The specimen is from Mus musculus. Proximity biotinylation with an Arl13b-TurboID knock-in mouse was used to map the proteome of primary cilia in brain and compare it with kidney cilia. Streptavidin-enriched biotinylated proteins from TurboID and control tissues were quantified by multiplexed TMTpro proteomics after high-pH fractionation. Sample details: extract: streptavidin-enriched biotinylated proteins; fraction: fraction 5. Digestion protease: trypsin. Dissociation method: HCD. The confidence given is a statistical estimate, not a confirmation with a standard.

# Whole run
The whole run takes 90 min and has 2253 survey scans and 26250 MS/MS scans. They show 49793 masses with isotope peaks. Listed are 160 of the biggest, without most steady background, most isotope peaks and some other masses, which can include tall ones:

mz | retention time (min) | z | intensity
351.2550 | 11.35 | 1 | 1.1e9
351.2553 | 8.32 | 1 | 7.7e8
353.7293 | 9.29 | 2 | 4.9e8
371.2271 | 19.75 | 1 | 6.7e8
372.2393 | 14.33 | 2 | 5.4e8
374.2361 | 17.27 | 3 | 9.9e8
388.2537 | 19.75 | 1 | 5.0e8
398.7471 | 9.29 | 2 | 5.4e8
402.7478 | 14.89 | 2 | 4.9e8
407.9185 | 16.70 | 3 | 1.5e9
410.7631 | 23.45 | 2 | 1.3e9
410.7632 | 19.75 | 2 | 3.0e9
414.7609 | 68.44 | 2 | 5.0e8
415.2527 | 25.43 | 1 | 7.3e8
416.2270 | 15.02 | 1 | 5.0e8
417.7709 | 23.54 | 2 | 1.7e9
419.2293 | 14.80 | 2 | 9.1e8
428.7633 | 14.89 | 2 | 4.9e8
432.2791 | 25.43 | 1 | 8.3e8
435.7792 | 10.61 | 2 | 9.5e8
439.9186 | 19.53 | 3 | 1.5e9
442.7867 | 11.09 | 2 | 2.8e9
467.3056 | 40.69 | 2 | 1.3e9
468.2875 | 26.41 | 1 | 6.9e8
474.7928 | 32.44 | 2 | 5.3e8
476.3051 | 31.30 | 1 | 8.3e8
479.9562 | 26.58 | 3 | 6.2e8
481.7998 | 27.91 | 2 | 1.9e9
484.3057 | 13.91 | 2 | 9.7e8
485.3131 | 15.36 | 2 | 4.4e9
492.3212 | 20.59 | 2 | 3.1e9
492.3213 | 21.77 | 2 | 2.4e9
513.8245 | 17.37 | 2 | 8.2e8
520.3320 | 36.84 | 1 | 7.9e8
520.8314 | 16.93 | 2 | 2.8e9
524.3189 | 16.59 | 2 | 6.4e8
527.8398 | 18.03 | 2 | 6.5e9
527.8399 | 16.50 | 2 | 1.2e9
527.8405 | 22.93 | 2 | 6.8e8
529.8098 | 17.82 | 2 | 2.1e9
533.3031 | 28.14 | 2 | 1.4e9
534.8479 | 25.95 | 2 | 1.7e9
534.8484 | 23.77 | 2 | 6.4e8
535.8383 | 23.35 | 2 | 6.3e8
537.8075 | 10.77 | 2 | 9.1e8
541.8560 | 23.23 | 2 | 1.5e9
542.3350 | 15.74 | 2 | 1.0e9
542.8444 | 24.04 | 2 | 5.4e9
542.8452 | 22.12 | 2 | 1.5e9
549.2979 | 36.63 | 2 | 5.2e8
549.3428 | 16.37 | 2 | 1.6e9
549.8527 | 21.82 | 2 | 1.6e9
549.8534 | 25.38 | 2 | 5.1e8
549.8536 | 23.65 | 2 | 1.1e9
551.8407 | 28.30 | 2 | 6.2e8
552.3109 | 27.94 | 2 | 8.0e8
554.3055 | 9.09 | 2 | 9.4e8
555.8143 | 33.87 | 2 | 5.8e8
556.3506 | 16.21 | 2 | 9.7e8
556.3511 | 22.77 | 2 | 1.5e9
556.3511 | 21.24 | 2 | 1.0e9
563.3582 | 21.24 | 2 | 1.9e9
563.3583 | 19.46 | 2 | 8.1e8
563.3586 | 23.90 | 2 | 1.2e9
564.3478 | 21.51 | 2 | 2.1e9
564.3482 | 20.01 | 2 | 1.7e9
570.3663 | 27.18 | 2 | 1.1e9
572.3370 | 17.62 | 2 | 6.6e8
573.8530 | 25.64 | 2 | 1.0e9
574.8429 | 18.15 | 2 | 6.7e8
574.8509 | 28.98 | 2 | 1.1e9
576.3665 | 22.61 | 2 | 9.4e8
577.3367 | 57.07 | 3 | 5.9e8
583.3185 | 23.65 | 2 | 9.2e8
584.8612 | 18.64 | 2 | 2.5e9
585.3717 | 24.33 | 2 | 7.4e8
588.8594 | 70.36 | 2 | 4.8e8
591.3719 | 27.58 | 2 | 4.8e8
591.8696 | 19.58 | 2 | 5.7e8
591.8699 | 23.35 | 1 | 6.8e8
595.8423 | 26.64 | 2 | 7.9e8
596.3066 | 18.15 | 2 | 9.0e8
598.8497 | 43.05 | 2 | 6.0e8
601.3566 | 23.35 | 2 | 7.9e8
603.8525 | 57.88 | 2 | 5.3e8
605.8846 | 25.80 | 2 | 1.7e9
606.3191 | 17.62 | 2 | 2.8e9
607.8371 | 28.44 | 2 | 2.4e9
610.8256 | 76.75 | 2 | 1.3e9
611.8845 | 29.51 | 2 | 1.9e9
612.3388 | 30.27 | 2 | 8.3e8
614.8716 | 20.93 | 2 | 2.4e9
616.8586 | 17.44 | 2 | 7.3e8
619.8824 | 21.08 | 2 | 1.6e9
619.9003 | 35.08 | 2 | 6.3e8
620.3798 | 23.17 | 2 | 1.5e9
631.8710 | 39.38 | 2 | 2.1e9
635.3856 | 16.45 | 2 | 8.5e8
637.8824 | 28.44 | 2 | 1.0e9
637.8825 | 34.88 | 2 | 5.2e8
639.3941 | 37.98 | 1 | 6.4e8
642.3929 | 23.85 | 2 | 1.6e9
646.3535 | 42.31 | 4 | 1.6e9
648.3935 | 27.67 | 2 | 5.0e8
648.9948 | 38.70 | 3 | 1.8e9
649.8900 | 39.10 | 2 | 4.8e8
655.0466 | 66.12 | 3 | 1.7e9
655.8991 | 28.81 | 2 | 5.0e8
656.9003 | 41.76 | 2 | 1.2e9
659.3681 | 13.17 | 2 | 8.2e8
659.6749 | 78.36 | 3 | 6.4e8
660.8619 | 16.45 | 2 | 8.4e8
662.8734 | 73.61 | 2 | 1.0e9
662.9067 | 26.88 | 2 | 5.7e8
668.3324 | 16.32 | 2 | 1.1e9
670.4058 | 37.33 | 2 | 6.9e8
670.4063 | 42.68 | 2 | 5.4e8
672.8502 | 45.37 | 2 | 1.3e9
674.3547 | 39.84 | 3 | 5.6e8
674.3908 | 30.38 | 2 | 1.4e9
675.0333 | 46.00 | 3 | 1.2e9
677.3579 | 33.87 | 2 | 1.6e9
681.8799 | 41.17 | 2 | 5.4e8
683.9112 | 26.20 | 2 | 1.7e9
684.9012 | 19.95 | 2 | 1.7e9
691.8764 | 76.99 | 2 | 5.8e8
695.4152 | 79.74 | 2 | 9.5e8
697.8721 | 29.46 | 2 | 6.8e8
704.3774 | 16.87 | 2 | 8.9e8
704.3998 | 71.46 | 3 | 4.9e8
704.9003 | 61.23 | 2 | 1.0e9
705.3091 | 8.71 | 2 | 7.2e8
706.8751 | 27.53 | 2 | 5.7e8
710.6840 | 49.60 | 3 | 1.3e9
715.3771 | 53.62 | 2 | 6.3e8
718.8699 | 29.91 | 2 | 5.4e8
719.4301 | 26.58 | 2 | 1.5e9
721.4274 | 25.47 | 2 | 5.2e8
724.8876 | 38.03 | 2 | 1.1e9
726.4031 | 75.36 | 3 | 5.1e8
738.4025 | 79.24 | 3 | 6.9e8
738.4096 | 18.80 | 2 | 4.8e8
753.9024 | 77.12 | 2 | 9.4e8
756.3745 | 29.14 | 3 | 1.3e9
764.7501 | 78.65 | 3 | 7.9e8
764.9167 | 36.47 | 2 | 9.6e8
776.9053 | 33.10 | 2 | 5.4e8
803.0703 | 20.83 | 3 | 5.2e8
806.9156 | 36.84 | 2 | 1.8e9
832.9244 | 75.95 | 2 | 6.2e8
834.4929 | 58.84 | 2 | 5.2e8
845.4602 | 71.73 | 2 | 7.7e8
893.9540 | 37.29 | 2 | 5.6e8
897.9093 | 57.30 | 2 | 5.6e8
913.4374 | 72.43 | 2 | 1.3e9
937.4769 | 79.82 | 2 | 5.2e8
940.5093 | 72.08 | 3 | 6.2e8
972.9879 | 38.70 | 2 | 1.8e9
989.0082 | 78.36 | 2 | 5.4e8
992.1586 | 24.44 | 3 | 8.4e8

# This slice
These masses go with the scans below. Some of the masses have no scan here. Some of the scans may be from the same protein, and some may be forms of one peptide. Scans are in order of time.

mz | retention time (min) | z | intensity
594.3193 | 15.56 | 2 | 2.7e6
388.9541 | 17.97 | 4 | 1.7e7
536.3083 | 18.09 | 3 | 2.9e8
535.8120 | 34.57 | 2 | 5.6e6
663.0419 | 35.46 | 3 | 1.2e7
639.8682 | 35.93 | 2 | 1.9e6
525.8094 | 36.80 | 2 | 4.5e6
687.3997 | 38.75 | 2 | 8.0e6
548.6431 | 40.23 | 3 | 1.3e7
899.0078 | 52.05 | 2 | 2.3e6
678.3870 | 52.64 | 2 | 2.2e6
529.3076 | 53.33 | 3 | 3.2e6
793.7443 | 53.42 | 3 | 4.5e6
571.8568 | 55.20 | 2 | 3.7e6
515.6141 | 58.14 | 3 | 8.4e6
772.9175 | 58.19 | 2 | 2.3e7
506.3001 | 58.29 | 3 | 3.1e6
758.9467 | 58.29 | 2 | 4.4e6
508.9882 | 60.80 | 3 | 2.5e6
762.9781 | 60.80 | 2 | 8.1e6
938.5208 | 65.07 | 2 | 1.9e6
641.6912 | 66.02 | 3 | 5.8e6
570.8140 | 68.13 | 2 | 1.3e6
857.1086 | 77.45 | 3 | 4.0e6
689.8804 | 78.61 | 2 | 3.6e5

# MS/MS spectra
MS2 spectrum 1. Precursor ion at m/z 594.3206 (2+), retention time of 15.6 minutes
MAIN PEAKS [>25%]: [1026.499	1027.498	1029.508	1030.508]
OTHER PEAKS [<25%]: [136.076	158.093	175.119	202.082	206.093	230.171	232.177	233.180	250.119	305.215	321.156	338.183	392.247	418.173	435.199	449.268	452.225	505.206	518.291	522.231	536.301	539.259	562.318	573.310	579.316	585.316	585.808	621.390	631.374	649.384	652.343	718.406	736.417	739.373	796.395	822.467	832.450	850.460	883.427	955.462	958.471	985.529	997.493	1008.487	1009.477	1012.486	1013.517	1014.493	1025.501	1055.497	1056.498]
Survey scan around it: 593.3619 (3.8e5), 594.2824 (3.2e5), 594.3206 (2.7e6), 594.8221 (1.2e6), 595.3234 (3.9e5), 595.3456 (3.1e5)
Rank 1: (+304.21)-SGSISNYR (prob. 99%)
Fragment ions:
175.119  y1
338.183  y2
452.225  y3
539.259  y4
652.343  y5
739.373  y6
796.395  y7
392.247  b1
449.268  b2
536.301  b3
649.384  b4
736.417  b5
850.460  b6
1013.517  b7
158.093  y1-NH3
321.156  y2-NH3
435.199  y3-NH3
522.231  y4-NH3
518.291  b3-H2O
631.374  b4-H2O
718.406  b5-H2O
832.450  b6-H2O
621.390  a4
822.467  a6
985.529  a7
585.316  precursor-H2O^2
585.808  precursor-NH3^2
136.076  Y immonium
305.215  intact tag

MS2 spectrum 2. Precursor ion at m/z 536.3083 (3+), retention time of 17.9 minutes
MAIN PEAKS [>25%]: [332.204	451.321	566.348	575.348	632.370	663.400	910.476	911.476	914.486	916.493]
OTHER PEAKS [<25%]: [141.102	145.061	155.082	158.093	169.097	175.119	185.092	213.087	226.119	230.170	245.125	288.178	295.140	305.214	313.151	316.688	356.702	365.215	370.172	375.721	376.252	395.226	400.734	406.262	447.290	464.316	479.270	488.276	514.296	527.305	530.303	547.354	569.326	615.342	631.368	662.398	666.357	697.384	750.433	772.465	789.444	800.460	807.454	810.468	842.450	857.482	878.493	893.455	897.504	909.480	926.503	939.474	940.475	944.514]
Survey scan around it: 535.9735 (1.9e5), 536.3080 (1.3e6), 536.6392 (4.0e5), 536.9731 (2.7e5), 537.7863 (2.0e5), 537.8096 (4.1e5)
Rank 1: (+304.21)-AAQGPAGSPDK(+304.21) (prob. 99%)
Fragment ions:
451.321  y1
566.348  y2
663.400  y3
332.204  y3^2
750.433  y4
375.721  y4^2
807.454  y5
878.493  y6
488.276  y7^2
376.252  b1
447.290  b2
575.348  b3
632.370  b4
800.460  b6
857.482  b7
944.514  b8
789.444  y5-H2O
395.226  y5-H2O^2
479.270  y7-H2O^2
615.342  b4-NH3
926.503  b8-H2O
547.354  a3
772.465  a6
530.303  precursor-H2O^3
141.102  int PA-CO
145.061  int GS
155.082  int GP
169.097  int PA
185.092  int SP
213.087  int PD
226.119  int GPA
313.151  int PAGS
305.214  intact tag

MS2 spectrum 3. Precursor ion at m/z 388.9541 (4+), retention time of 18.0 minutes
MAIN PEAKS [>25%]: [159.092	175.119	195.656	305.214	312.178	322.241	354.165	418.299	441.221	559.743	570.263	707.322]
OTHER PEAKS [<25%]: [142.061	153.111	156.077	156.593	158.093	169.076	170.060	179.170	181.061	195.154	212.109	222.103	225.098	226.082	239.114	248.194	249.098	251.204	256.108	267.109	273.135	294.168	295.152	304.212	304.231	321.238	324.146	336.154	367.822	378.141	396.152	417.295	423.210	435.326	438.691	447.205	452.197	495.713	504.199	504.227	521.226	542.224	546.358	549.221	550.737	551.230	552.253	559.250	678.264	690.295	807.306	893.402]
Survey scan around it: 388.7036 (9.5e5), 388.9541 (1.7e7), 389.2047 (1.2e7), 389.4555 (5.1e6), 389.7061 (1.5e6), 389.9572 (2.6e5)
Rank 1: (+304.21)-IQNWHEEHR (prob. 99%)
Fragment ions:
175.119  y1
312.178  y2
156.593  y2^2
441.221  y3
570.263  y4
707.322  y5
354.165  y5^2
893.402  y6
447.205  y6^2
504.227  y7^2
418.299  b1
546.358  b2
158.093  y1-NH3
294.168  y2-H2O
295.152  y2-NH3
423.210  y3-H2O
212.109  y3-H2O^2
552.253  y4-H2O
690.295  y5-NH3
438.691  y6-NH3^2
495.713  y7-NH3^2
559.250  y8-H2O^2
559.743  y8-NH3^2
239.114  int HE-CO
249.098  int HE-H2O
267.109  int HE
324.146  int WH
378.141  int HEE-H2O
396.152  int HEE
159.092  W immonium
305.214  intact tag

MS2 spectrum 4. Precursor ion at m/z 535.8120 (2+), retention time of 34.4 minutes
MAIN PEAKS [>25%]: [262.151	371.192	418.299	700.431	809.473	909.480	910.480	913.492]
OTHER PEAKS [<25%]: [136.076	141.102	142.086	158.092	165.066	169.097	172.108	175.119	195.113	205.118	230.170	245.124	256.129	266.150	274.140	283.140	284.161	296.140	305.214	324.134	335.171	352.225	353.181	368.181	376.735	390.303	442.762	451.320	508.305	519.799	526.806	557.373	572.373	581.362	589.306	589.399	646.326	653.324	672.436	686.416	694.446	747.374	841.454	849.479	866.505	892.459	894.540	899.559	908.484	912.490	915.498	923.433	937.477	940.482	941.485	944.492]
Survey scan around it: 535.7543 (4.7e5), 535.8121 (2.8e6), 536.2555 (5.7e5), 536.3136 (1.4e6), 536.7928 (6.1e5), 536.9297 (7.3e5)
Rank 1: (+304.21)-LPGQPPAS (prob. 95%)
Fragment ions:
274.140  y3
371.192  y4
653.324  y7
418.299  b1
572.373  b3
700.431  b4
894.540  b6
256.129  y3-H2O
353.181  y4-H2O
390.303  a1
672.436  a4
526.806  precursor-H2O^2
266.150  int PPA
283.140  int PGQ
305.214  intact tag

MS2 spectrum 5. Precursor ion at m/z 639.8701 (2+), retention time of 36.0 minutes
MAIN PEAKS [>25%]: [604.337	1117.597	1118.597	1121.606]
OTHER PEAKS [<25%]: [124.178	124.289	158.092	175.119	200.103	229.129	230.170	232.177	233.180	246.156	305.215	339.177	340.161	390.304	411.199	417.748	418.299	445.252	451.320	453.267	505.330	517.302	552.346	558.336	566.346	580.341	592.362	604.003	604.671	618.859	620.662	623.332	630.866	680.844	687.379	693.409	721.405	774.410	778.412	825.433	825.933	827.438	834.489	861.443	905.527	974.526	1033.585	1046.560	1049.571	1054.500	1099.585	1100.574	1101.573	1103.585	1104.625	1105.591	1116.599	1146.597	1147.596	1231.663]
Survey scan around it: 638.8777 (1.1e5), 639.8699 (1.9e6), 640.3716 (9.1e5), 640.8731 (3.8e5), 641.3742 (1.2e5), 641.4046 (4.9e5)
Rank 1: (+304.21)-LSSELAQAR (prob. 99%)
Fragment ions:
175.119  y1
246.156  y2
445.252  y4
558.336  y5
687.379  y6
774.410  y7
861.443  y8
418.299  b1
505.330  b2
592.362  b3
721.405  b4
834.489  b5
905.527  b6
1033.585  b7
1104.625  b8
158.092  y1-NH3
229.129  y2-NH3
390.304  a1
693.409  a4
630.866  precursor-H2O^2
305.215  intact tag

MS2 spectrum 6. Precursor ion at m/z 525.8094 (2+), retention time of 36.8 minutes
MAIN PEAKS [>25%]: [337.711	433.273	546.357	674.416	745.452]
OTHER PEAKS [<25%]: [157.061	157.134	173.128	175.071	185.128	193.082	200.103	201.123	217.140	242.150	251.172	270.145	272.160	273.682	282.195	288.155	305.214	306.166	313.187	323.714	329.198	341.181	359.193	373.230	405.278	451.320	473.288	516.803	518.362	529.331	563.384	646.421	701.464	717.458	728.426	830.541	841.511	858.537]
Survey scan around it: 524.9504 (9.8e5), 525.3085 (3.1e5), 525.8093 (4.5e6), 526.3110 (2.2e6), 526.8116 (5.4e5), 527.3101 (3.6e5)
Rank 1: (+304.21)-QLQALSS (prob. 98%)
Fragment ions:
193.082  y2
306.166  y3
433.273  b1
546.357  b2
674.416  b3
745.452  b4
858.537  b5
175.071  y2-H2O
288.155  y3-H2O
359.193  y4-H2O
529.331  b2-NH3
728.426  b4-NH3
841.511  b5-NH3
405.278  a1
518.362  a2
646.421  a3
717.458  a4
830.541  a5
516.803  precursor-H2O^2
157.134  int AL-CO
173.128  int LS-CO
185.128  int AL
200.103  int QA
201.123  int LS
242.150  int LQ
272.160  int ALS
313.187  int LQA
305.214  intact tag

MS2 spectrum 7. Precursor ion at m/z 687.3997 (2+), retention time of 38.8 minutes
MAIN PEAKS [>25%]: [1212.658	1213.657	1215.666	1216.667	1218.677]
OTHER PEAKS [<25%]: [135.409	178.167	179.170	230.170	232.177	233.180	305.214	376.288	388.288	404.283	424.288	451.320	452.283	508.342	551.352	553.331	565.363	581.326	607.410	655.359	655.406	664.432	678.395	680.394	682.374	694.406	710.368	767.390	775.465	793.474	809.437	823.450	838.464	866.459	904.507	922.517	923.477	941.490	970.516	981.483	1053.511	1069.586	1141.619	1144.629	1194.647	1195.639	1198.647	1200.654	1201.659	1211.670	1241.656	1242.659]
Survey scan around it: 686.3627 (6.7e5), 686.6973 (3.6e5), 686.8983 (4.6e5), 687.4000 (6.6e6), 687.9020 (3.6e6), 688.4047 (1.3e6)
Rank 1: (+304.21)-FEEGVGK(+304.21) (prob. 99%)
Fragment ions:
451.320  y1
508.342  y2
607.410  y3
664.432  y4
793.474  y5
922.517  y6
452.283  b1
581.326  b2
710.368  b3
767.390  b4
866.459  b5
923.477  b6
775.465  y5-H2O
904.507  y6-H2O
424.288  a1
553.331  a2
682.374  a3
838.464  a5
678.395  precursor-H2O^2
305.214  intact tag

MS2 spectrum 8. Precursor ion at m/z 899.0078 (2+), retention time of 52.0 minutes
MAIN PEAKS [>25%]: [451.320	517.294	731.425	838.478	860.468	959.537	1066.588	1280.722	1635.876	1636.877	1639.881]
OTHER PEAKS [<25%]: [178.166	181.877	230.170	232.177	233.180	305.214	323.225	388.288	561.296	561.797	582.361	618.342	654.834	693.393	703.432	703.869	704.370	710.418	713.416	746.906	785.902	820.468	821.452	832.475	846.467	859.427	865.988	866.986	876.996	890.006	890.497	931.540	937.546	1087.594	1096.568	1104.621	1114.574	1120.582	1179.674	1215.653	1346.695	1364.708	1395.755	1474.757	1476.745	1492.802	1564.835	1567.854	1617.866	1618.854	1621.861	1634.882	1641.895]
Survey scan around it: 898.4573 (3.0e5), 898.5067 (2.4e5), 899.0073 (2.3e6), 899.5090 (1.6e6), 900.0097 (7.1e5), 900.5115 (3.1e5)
Rank 1: (+304.21)-PDTIEVQQMK(+304.21) (prob. 99%)
Fragment ions:
451.320  y1
582.361  y2
710.418  y3
838.478  y4
937.546  y5
1066.588  y6
1179.674  y7
1280.722  y8
1395.755  y9
517.294  b2
618.342  b3
731.425  b4
860.468  b5
959.537  b6
1087.594  b7
1215.653  b8
1346.695  b9
693.393  y3-NH3
820.468  y4-H2O
821.452  y4-NH3
713.416  b4-H2O
703.432  a4
832.475  a5
931.540  a6
890.006  precursor-H2O^2
890.497  precursor-NH3^2
305.214  intact tag

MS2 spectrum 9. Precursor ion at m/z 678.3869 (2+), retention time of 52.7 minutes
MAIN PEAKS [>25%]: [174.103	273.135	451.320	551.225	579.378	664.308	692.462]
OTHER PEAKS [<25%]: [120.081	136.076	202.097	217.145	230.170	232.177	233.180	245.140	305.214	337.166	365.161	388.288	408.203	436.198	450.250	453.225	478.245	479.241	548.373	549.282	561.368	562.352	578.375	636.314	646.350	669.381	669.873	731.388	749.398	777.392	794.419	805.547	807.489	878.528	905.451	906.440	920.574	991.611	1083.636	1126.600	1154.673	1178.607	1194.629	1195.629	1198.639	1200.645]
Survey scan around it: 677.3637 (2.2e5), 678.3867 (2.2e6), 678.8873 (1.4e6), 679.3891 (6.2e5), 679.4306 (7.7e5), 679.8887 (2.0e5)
Rank 1: (+304.21)-DEDLAGK(+304.21) (prob. 80%)
Fragment ions:
451.320  y1
579.378  y3
692.462  y4
807.489  y5
549.282  b2
664.308  b3
777.392  b4
905.451  b6
561.368  y3-H2O
562.352  y3-NH3
636.314  a3
749.398  a4
669.381  precursor-H2O^2
669.873  precursor-NH3^2
305.214  intact tag

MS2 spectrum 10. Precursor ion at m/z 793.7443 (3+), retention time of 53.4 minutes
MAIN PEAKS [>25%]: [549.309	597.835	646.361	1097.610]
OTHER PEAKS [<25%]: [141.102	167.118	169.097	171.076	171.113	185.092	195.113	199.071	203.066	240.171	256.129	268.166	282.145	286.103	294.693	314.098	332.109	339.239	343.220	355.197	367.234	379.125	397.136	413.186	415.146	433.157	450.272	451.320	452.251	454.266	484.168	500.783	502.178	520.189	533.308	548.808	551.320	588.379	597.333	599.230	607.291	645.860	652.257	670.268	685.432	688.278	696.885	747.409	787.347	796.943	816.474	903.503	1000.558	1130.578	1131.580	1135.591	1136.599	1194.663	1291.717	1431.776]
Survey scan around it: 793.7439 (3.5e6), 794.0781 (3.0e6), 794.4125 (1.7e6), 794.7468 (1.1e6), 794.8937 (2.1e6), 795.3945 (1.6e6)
Rank 1: (+42.01)-SSDTSPAVVTTPPPPSMPHK(+304.21) (prob. 99%)
Fragment ions:
451.320  y1
588.379  y2
294.693  y2^2
685.432  y3
343.220  y3^2
816.474  y4
903.503  y5
452.251  y5^2
1000.558  y6
500.783  y6^2
1097.610  y7
549.309  y7^2
1194.663  y8
597.835  y8^2
1291.717  y9
646.361  y9^2
696.885  y10^2
747.409  y11^2
796.943  y12^2
332.109  b3
433.157  b4
520.189  b5
688.278  b7
787.347  b8
199.071  b2-H2O
314.098  b3-H2O
415.146  b4-H2O
502.178  b5-H2O
599.230  b6-H2O
670.268  b7-H2O
141.102  int PA-CO
167.118  int PP-CO
169.097  int PA
171.113  int AV
185.092  int SP
195.113  int PP
203.066  int SD
256.129  int SPA
268.166  int PAV
282.145  int PPS
355.197  int SPAV
367.234  int PAVV
413.186  int PPSM
607.291  int PPPPSM

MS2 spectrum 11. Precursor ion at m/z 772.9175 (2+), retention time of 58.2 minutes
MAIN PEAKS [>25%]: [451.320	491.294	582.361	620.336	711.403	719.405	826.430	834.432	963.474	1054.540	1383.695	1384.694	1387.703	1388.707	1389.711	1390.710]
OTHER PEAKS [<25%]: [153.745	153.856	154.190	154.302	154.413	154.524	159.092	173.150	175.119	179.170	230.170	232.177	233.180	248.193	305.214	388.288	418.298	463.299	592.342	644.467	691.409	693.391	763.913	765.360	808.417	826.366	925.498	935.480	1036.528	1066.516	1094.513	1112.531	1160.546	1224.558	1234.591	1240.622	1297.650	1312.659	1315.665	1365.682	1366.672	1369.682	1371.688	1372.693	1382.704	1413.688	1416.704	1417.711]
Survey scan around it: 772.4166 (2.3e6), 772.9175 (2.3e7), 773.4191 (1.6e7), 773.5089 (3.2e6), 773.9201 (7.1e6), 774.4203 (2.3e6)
Rank 1: (+304.21)-WEVDEMK(+304.21) (prob. 99%)
Fragment ions:
451.320  y1
582.361  y2
711.403  y3
826.430  y4
925.498  y5
1054.540  y6
491.294  b1
620.336  b2
719.405  b3
834.432  b4
963.474  b5
1094.513  b6
693.391  y3-H2O
808.417  y4-H2O
1036.528  y6-H2O
463.299  a1
592.342  a2
691.409  a3
935.480  a5
1066.516  a6
763.913  precursor-H2O^2
159.092  W immonium
305.214  intact tag

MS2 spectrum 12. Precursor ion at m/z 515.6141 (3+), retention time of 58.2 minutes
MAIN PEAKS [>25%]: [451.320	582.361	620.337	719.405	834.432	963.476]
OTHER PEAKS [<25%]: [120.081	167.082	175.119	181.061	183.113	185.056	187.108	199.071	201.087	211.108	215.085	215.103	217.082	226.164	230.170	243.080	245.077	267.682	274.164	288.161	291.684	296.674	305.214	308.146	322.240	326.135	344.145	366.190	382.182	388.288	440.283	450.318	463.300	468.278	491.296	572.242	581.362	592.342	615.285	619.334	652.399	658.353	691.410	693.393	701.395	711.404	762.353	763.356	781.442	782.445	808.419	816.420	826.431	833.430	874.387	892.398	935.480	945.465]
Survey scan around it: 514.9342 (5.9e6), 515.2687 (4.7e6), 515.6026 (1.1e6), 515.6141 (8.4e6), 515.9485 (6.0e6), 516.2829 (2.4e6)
The same neutral mass as scan 11, at another charge and at about the same time. The peaks in common include scan 11's b2, b3, b4, b5, y1, y2, y3 and y4.
Rank 1: (+304.21)-WEVDEMK(+304.21) (prob. 99%)
Fragment ions:
451.320  y1
226.164  y1^2
582.361  y2
291.684  y2^2
711.404  y3
826.431  y4
491.296  b1
620.337  b2
719.405  b3
834.432  b4
963.476  b5
693.393  y3-H2O
808.419  y4-H2O
701.395  b3-H2O
816.420  b4-H2O
945.465  b5-H2O
463.300  a1
592.342  a2
691.410  a3
935.480  a5
187.108  int VD-CO
215.103  int VD
217.082  int DE-CO
245.077  int DE
326.135  int EVD-H2O
344.145  int EVD
305.214  intact tag

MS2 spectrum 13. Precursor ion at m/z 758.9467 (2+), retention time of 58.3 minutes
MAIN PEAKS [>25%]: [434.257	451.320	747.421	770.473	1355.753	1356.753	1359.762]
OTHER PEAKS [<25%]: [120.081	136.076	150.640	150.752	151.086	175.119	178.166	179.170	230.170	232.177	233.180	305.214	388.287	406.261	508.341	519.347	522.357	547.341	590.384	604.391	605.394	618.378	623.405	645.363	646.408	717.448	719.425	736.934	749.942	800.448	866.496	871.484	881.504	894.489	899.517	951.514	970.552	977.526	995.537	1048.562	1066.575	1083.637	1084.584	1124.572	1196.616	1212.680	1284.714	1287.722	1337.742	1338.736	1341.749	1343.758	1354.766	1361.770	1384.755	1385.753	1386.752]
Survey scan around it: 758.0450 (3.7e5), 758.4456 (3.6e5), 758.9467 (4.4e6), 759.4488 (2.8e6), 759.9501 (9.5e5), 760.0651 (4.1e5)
Rank 1: (+304.21)-ELAEFTAK(+304.21) (prob. 99%)
Fragment ions:
451.320  y1
522.357  y2
623.405  y3
770.473  y4
899.517  y5
970.552  y6
1083.637  y7
434.257  b1
547.341  b2
618.378  b3
747.421  b4
894.489  b5
995.537  b6
1066.575  b7
605.394  y3-H2O
881.504  y5-H2O
977.526  b6-H2O
1048.562  b7-H2O
406.261  a1
519.347  a2
590.384  a3
719.425  a4
866.496  a5
749.942  precursor-H2O^2
120.081  F immonium
305.214  intact tag

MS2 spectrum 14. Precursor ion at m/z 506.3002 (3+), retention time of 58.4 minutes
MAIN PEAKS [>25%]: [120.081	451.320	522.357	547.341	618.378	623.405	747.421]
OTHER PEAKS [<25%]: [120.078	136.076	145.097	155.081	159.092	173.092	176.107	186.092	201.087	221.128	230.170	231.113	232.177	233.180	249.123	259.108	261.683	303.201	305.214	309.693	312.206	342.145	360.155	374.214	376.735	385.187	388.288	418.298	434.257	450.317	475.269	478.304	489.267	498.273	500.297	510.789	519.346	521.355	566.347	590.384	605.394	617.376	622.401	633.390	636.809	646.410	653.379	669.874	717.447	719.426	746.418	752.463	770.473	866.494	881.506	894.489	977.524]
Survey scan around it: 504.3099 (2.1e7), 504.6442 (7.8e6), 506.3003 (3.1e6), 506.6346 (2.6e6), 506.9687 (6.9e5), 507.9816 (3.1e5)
Same neutral mass as scan 13, in a different charge state and at about the same time. Shared peaks include that scan's b2, b3, b4, b5, y1, y2, y3 and y4.
Rank 1: (+304.21)-ELAEFTAK(+304.21) (prob. 99%)
Fragment ions:
451.320  y1
522.357  y2
261.683  y2^2
623.405  y3
312.206  y3^2
770.473  y4
434.257  b1
547.341  b2
618.378  b3
747.421  b4
894.489  b5
605.394  y3-H2O
303.201  y3-H2O^2
752.463  y4-H2O
376.735  y4-H2O^2
881.506  y5-H2O
977.524  b6-H2O
519.346  a2
590.384  a3
719.426  a4
866.494  a5
500.297  precursor-H2O^3
145.097  int TA-CO
155.081  int TA-H2O
173.092  int TA
201.087  int AE
221.128  int FT-CO
231.113  int FT-H2O
249.123  int FT
120.081  F immonium
305.214  intact tag

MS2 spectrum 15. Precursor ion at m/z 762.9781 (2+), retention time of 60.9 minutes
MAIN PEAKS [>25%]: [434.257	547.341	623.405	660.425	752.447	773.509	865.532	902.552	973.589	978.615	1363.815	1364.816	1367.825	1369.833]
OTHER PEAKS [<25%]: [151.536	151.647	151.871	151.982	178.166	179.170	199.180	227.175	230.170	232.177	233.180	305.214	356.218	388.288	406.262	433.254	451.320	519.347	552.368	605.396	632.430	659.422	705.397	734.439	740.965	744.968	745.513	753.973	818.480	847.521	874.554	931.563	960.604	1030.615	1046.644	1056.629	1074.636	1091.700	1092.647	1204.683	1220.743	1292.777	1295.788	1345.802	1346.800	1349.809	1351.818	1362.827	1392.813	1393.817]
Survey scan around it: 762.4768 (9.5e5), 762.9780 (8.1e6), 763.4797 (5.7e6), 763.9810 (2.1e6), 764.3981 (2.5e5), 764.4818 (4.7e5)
Rank 1: (+304.21)-EIIIEATK(+304.21) (prob. 99%)
Fragment ions:
451.320  y1
552.368  y2
623.405  y3
752.447  y4
865.532  y5
978.615  y6
1091.700  y7
434.257  b1
547.341  b2
660.425  b3
773.509  b4
902.552  b5
973.589  b6
1074.636  b7
605.396  y3-H2O
734.439  y4-H2O
847.521  y5-H2O
960.604  y6-H2O
1056.629  b7-H2O
406.262  a1
519.347  a2
632.430  a3
745.513  a4
874.554  a5
1046.644  a7
753.973  precursor-H2O^2
199.180  int II-CO
227.175  int II
356.218  int IIE
305.214  intact tag

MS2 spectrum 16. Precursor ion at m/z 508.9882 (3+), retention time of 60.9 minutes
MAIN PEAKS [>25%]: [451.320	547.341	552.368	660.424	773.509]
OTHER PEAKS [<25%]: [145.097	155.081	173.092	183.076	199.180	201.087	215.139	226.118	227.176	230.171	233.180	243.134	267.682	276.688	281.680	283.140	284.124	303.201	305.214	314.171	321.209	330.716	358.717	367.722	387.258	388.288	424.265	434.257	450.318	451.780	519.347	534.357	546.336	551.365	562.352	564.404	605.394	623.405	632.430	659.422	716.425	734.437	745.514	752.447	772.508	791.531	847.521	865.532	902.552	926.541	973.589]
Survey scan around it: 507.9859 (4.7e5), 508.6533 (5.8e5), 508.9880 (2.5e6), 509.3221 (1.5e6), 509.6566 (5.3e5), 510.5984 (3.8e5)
Same neutral mass as scan 15, at another charge and at about the same time. Shared peaks include scan 15's b4, b5, b6, y1, y2, y3, y4 and y5.
Rank 1: (+304.21)-EIIIEATK(+304.21) (prob. 99%)
Fragment ions:
451.320  y1
552.368  y2
276.688  y2^2
623.405  y3
752.447  y4
865.532  y5
434.257  b1
547.341  b2
660.424  b3
773.509  b4
902.552  b5
973.589  b6
534.357  y2-H2O
267.682  y2-H2O^2
605.394  y3-H2O
303.201  y3-H2O^2
734.437  y4-H2O
367.722  y4-H2O^2
847.521  y5-H2O
424.265  y5-H2O^2
519.347  a2
632.430  a3
745.514  a4
145.097  int AT-CO
155.081  int AT-H2O
173.092  int AT
183.076  int EA-H2O
199.180  int II-CO
201.087  int EA
215.139  int IE-CO
227.176  int II
243.134  int IE
314.171  int IEA
305.214  intact tag

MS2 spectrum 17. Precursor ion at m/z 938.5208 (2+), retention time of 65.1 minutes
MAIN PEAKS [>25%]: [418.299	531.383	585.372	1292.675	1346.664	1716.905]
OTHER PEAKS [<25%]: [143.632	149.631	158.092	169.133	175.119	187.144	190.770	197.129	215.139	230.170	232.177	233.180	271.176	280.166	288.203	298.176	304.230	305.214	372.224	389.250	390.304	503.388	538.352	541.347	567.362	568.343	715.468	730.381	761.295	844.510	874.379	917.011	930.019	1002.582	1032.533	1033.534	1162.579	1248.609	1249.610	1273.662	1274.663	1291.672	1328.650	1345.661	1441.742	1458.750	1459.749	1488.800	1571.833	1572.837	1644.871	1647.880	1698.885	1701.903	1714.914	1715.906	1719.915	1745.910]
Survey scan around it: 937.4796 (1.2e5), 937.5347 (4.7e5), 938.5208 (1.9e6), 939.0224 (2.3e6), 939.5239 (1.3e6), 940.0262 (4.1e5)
Rank 1: (+304.21)-LLPSEGTSSDPVTLR (prob. 99%)
Fragment ions:
175.119  y1
288.203  y2
389.250  y3
585.372  y5
1032.533  y10
1248.609  y12
1345.661  y13
1458.750  y14
418.299  b1
531.383  b2
715.468  b4
844.510  b5
1002.582  b7
1291.672  b10
158.092  y1-NH3
271.176  y2-NH3
372.224  y3-NH3
567.362  y5-H2O
568.343  y5-NH3
1273.662  b10-H2O
390.304  a1
503.388  a2
169.133  int PV-CO
187.144  int TL-CO
197.129  int PV
215.139  int TL
280.166  int LPS-H2O
298.176  int LPS
305.214  intact tag
1033.534  y10 iso1

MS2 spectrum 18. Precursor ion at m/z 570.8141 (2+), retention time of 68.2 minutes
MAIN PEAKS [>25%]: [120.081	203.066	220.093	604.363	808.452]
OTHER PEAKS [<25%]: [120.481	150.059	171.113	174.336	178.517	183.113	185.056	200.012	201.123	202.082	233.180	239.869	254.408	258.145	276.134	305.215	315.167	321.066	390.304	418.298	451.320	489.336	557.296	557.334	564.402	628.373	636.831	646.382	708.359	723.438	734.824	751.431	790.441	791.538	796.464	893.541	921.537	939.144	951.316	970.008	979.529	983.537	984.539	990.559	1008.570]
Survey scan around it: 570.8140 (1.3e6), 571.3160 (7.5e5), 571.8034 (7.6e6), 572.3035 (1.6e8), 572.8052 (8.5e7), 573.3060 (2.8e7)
Rank 1: (+304.21)-IADFGLSN (prob. 99%)
Fragment ions:
220.093  y2
418.298  b1
489.336  b2
604.363  b3
751.431  b4
808.452  b5
921.537  b6
1008.570  b7
202.082  y2-H2O
203.066  y2-NH3
315.167  y3-H2O
790.441  b5-H2O
990.559  b7-H2O
390.304  a1
723.438  a4
893.541  a6
171.113  int GL
183.113  int LS-H2O
201.123  int LS
258.145  int GLS
120.081  F immonium
305.215  intact tag

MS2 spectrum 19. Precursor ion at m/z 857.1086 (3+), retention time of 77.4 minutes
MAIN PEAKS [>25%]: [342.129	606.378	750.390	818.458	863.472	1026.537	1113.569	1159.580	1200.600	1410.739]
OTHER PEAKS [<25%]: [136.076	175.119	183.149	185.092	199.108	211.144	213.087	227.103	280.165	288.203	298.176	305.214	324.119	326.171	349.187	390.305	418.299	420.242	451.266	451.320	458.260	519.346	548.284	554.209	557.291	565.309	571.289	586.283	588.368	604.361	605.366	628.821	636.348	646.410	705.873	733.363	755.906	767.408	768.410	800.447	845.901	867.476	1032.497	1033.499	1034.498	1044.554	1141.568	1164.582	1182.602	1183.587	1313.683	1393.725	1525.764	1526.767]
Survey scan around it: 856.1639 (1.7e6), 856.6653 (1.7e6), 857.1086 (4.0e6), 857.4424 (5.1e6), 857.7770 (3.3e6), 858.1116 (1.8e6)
Rank 1: (+304.21)-LTSPDPEDPLSSYINANYIR (prob. 99%)
Fragment ions:
175.119  y1
288.203  y2
451.266  y3
565.309  y4
636.348  y5
750.390  y6
863.472  y7
1026.537  y8
1113.569  y9
557.291  y9^2
1200.600  y10
1313.683  y11
1410.739  y12
705.873  y12^2
1525.764  y13
418.299  b1
519.346  b2
606.378  b3
818.458  b5
1044.554  b7
1159.580  b8
548.284  y4-NH3
733.363  y6-NH3
588.368  b3-H2O
800.447  b5-H2O
1141.568  b8-H2O
390.305  a1
183.149  int PL-CO
185.092  int SP
199.108  int PE-CO
211.144  int PL
213.087  int PD
227.103  int PE
280.165  int PLS-H2O
298.176  int PLS
324.119  int DPE-H2O
326.171  int DPL
342.129  int DPE
554.209  int PDPED
136.076  Y immonium
305.214  intact tag
1526.767  y13 iso1

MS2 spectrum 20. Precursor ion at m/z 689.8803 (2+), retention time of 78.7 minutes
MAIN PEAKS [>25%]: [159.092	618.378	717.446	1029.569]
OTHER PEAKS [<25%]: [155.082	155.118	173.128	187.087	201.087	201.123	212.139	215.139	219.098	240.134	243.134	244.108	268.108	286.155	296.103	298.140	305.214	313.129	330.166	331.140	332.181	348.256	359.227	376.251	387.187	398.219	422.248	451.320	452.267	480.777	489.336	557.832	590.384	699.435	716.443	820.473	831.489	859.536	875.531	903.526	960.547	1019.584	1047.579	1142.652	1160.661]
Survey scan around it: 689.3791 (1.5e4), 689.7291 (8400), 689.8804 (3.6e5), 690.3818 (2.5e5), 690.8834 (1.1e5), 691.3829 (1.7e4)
Rank 1: (+304.21)-ALEVWGSLEA (prob. 99%)
Fragment ions:
219.098  y2
332.181  y3
376.251  b1
489.336  b2
618.378  b3
717.446  b4
903.526  b5
960.547  b6
1047.579  b7
1160.661  b8
201.087  y2-H2O
699.435  b4-H2O
1029.569  b7-H2O
1142.652  b8-H2O
348.256  a1
590.384  a3
875.531  a5
1019.584  a7
173.128  int SL-CO
201.123  int SL
215.139  int LE-CO
243.134  int LE
244.108  int WG
286.155  int VW
313.129  int WGS-H2O
330.166  int SLE
331.140  int WGS
387.187  int GSLE
159.092  W immonium
305.214  intact tag

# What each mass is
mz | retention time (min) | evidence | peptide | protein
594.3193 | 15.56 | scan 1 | (+304.21)-SGSISNYR | Prkaa1
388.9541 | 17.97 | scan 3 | (+304.21)-IQNWHEEHR | Rdx
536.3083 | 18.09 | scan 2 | (+304.21)-AAQGPAGSPDK(+304.21) | Srcin1
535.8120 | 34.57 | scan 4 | (+304.21)-LPGQPPAS | Gdi2
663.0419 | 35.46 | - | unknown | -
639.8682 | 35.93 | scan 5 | (+304.21)-LSSELAQAR | Rdx
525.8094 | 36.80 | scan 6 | (+304.21)-QLQALSS | Rdx
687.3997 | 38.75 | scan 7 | (+304.21)-FEEGVGK(+304.21) | Exoc8
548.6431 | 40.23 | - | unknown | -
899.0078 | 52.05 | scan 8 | (+304.21)-PDTIEVQQMK(+304.21) | Rdx (or a close relative)
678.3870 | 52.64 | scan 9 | (+304.21)-DEDLAGK(+304.21) (uncertain) | Srcin1, if the peptide is right
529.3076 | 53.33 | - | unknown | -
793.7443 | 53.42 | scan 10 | (+42.01)-SSDTSPAVVTTPPPPSMPHK(+304.21) | Add3
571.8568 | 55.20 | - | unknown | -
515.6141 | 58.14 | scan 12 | (+304.21)-WEVDEMK(+304.21) | Canx
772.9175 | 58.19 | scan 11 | (+304.21)-WEVDEMK(+304.21) | Canx
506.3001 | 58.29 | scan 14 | (+304.21)-ELAEFTAK(+304.21) | Rdx
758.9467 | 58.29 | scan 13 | (+304.21)-ELAEFTAK(+304.21) | Rdx
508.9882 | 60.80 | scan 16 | (+304.21)-EIIIEATK(+304.21) | Exoc8
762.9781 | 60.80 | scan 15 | (+304.21)-EIIIEATK(+304.21) | Exoc8
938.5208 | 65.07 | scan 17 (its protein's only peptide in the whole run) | (+304.21)-LLPSEGTSSDPVTLR | Amfr (rests on one peptide)
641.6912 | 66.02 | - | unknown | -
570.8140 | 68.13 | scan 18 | (+304.21)-IADFGLSN | Prkaa1 (or a close relative)
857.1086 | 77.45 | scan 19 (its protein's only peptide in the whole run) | (+304.21)-LTSPDPEDPLSSYINANYIR | Ptpn5 (rests on one peptide)
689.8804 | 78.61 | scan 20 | (+304.21)-ALEVWGSLEA | Slc30a9

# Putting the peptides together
- Scans 1 and 18: 2 peptides of 5'-AMP-activated protein kinase catalytic subunit alpha-1 (Prkaa1, Q5EG47). These scans cover residues 166-173 and 494-501 of its 559 residues. 1 of the peptides could also come from a close relative.
- Scans 3, 5, 6, 8, 13 and 14: 5 peptides of Radixin (Rdx, P26043). These scans cover residues 172-180, 297-306, 420-427 and 527-539 of its 583 residues. 1 of the peptides could also come from a close relative.
- Scans 7, 15 and 16: 2 peptides of Exocyst complex component 8 (Exoc8, Q6PGF7). These scans cover residues 551-558 and 684-690 of its 716 residues.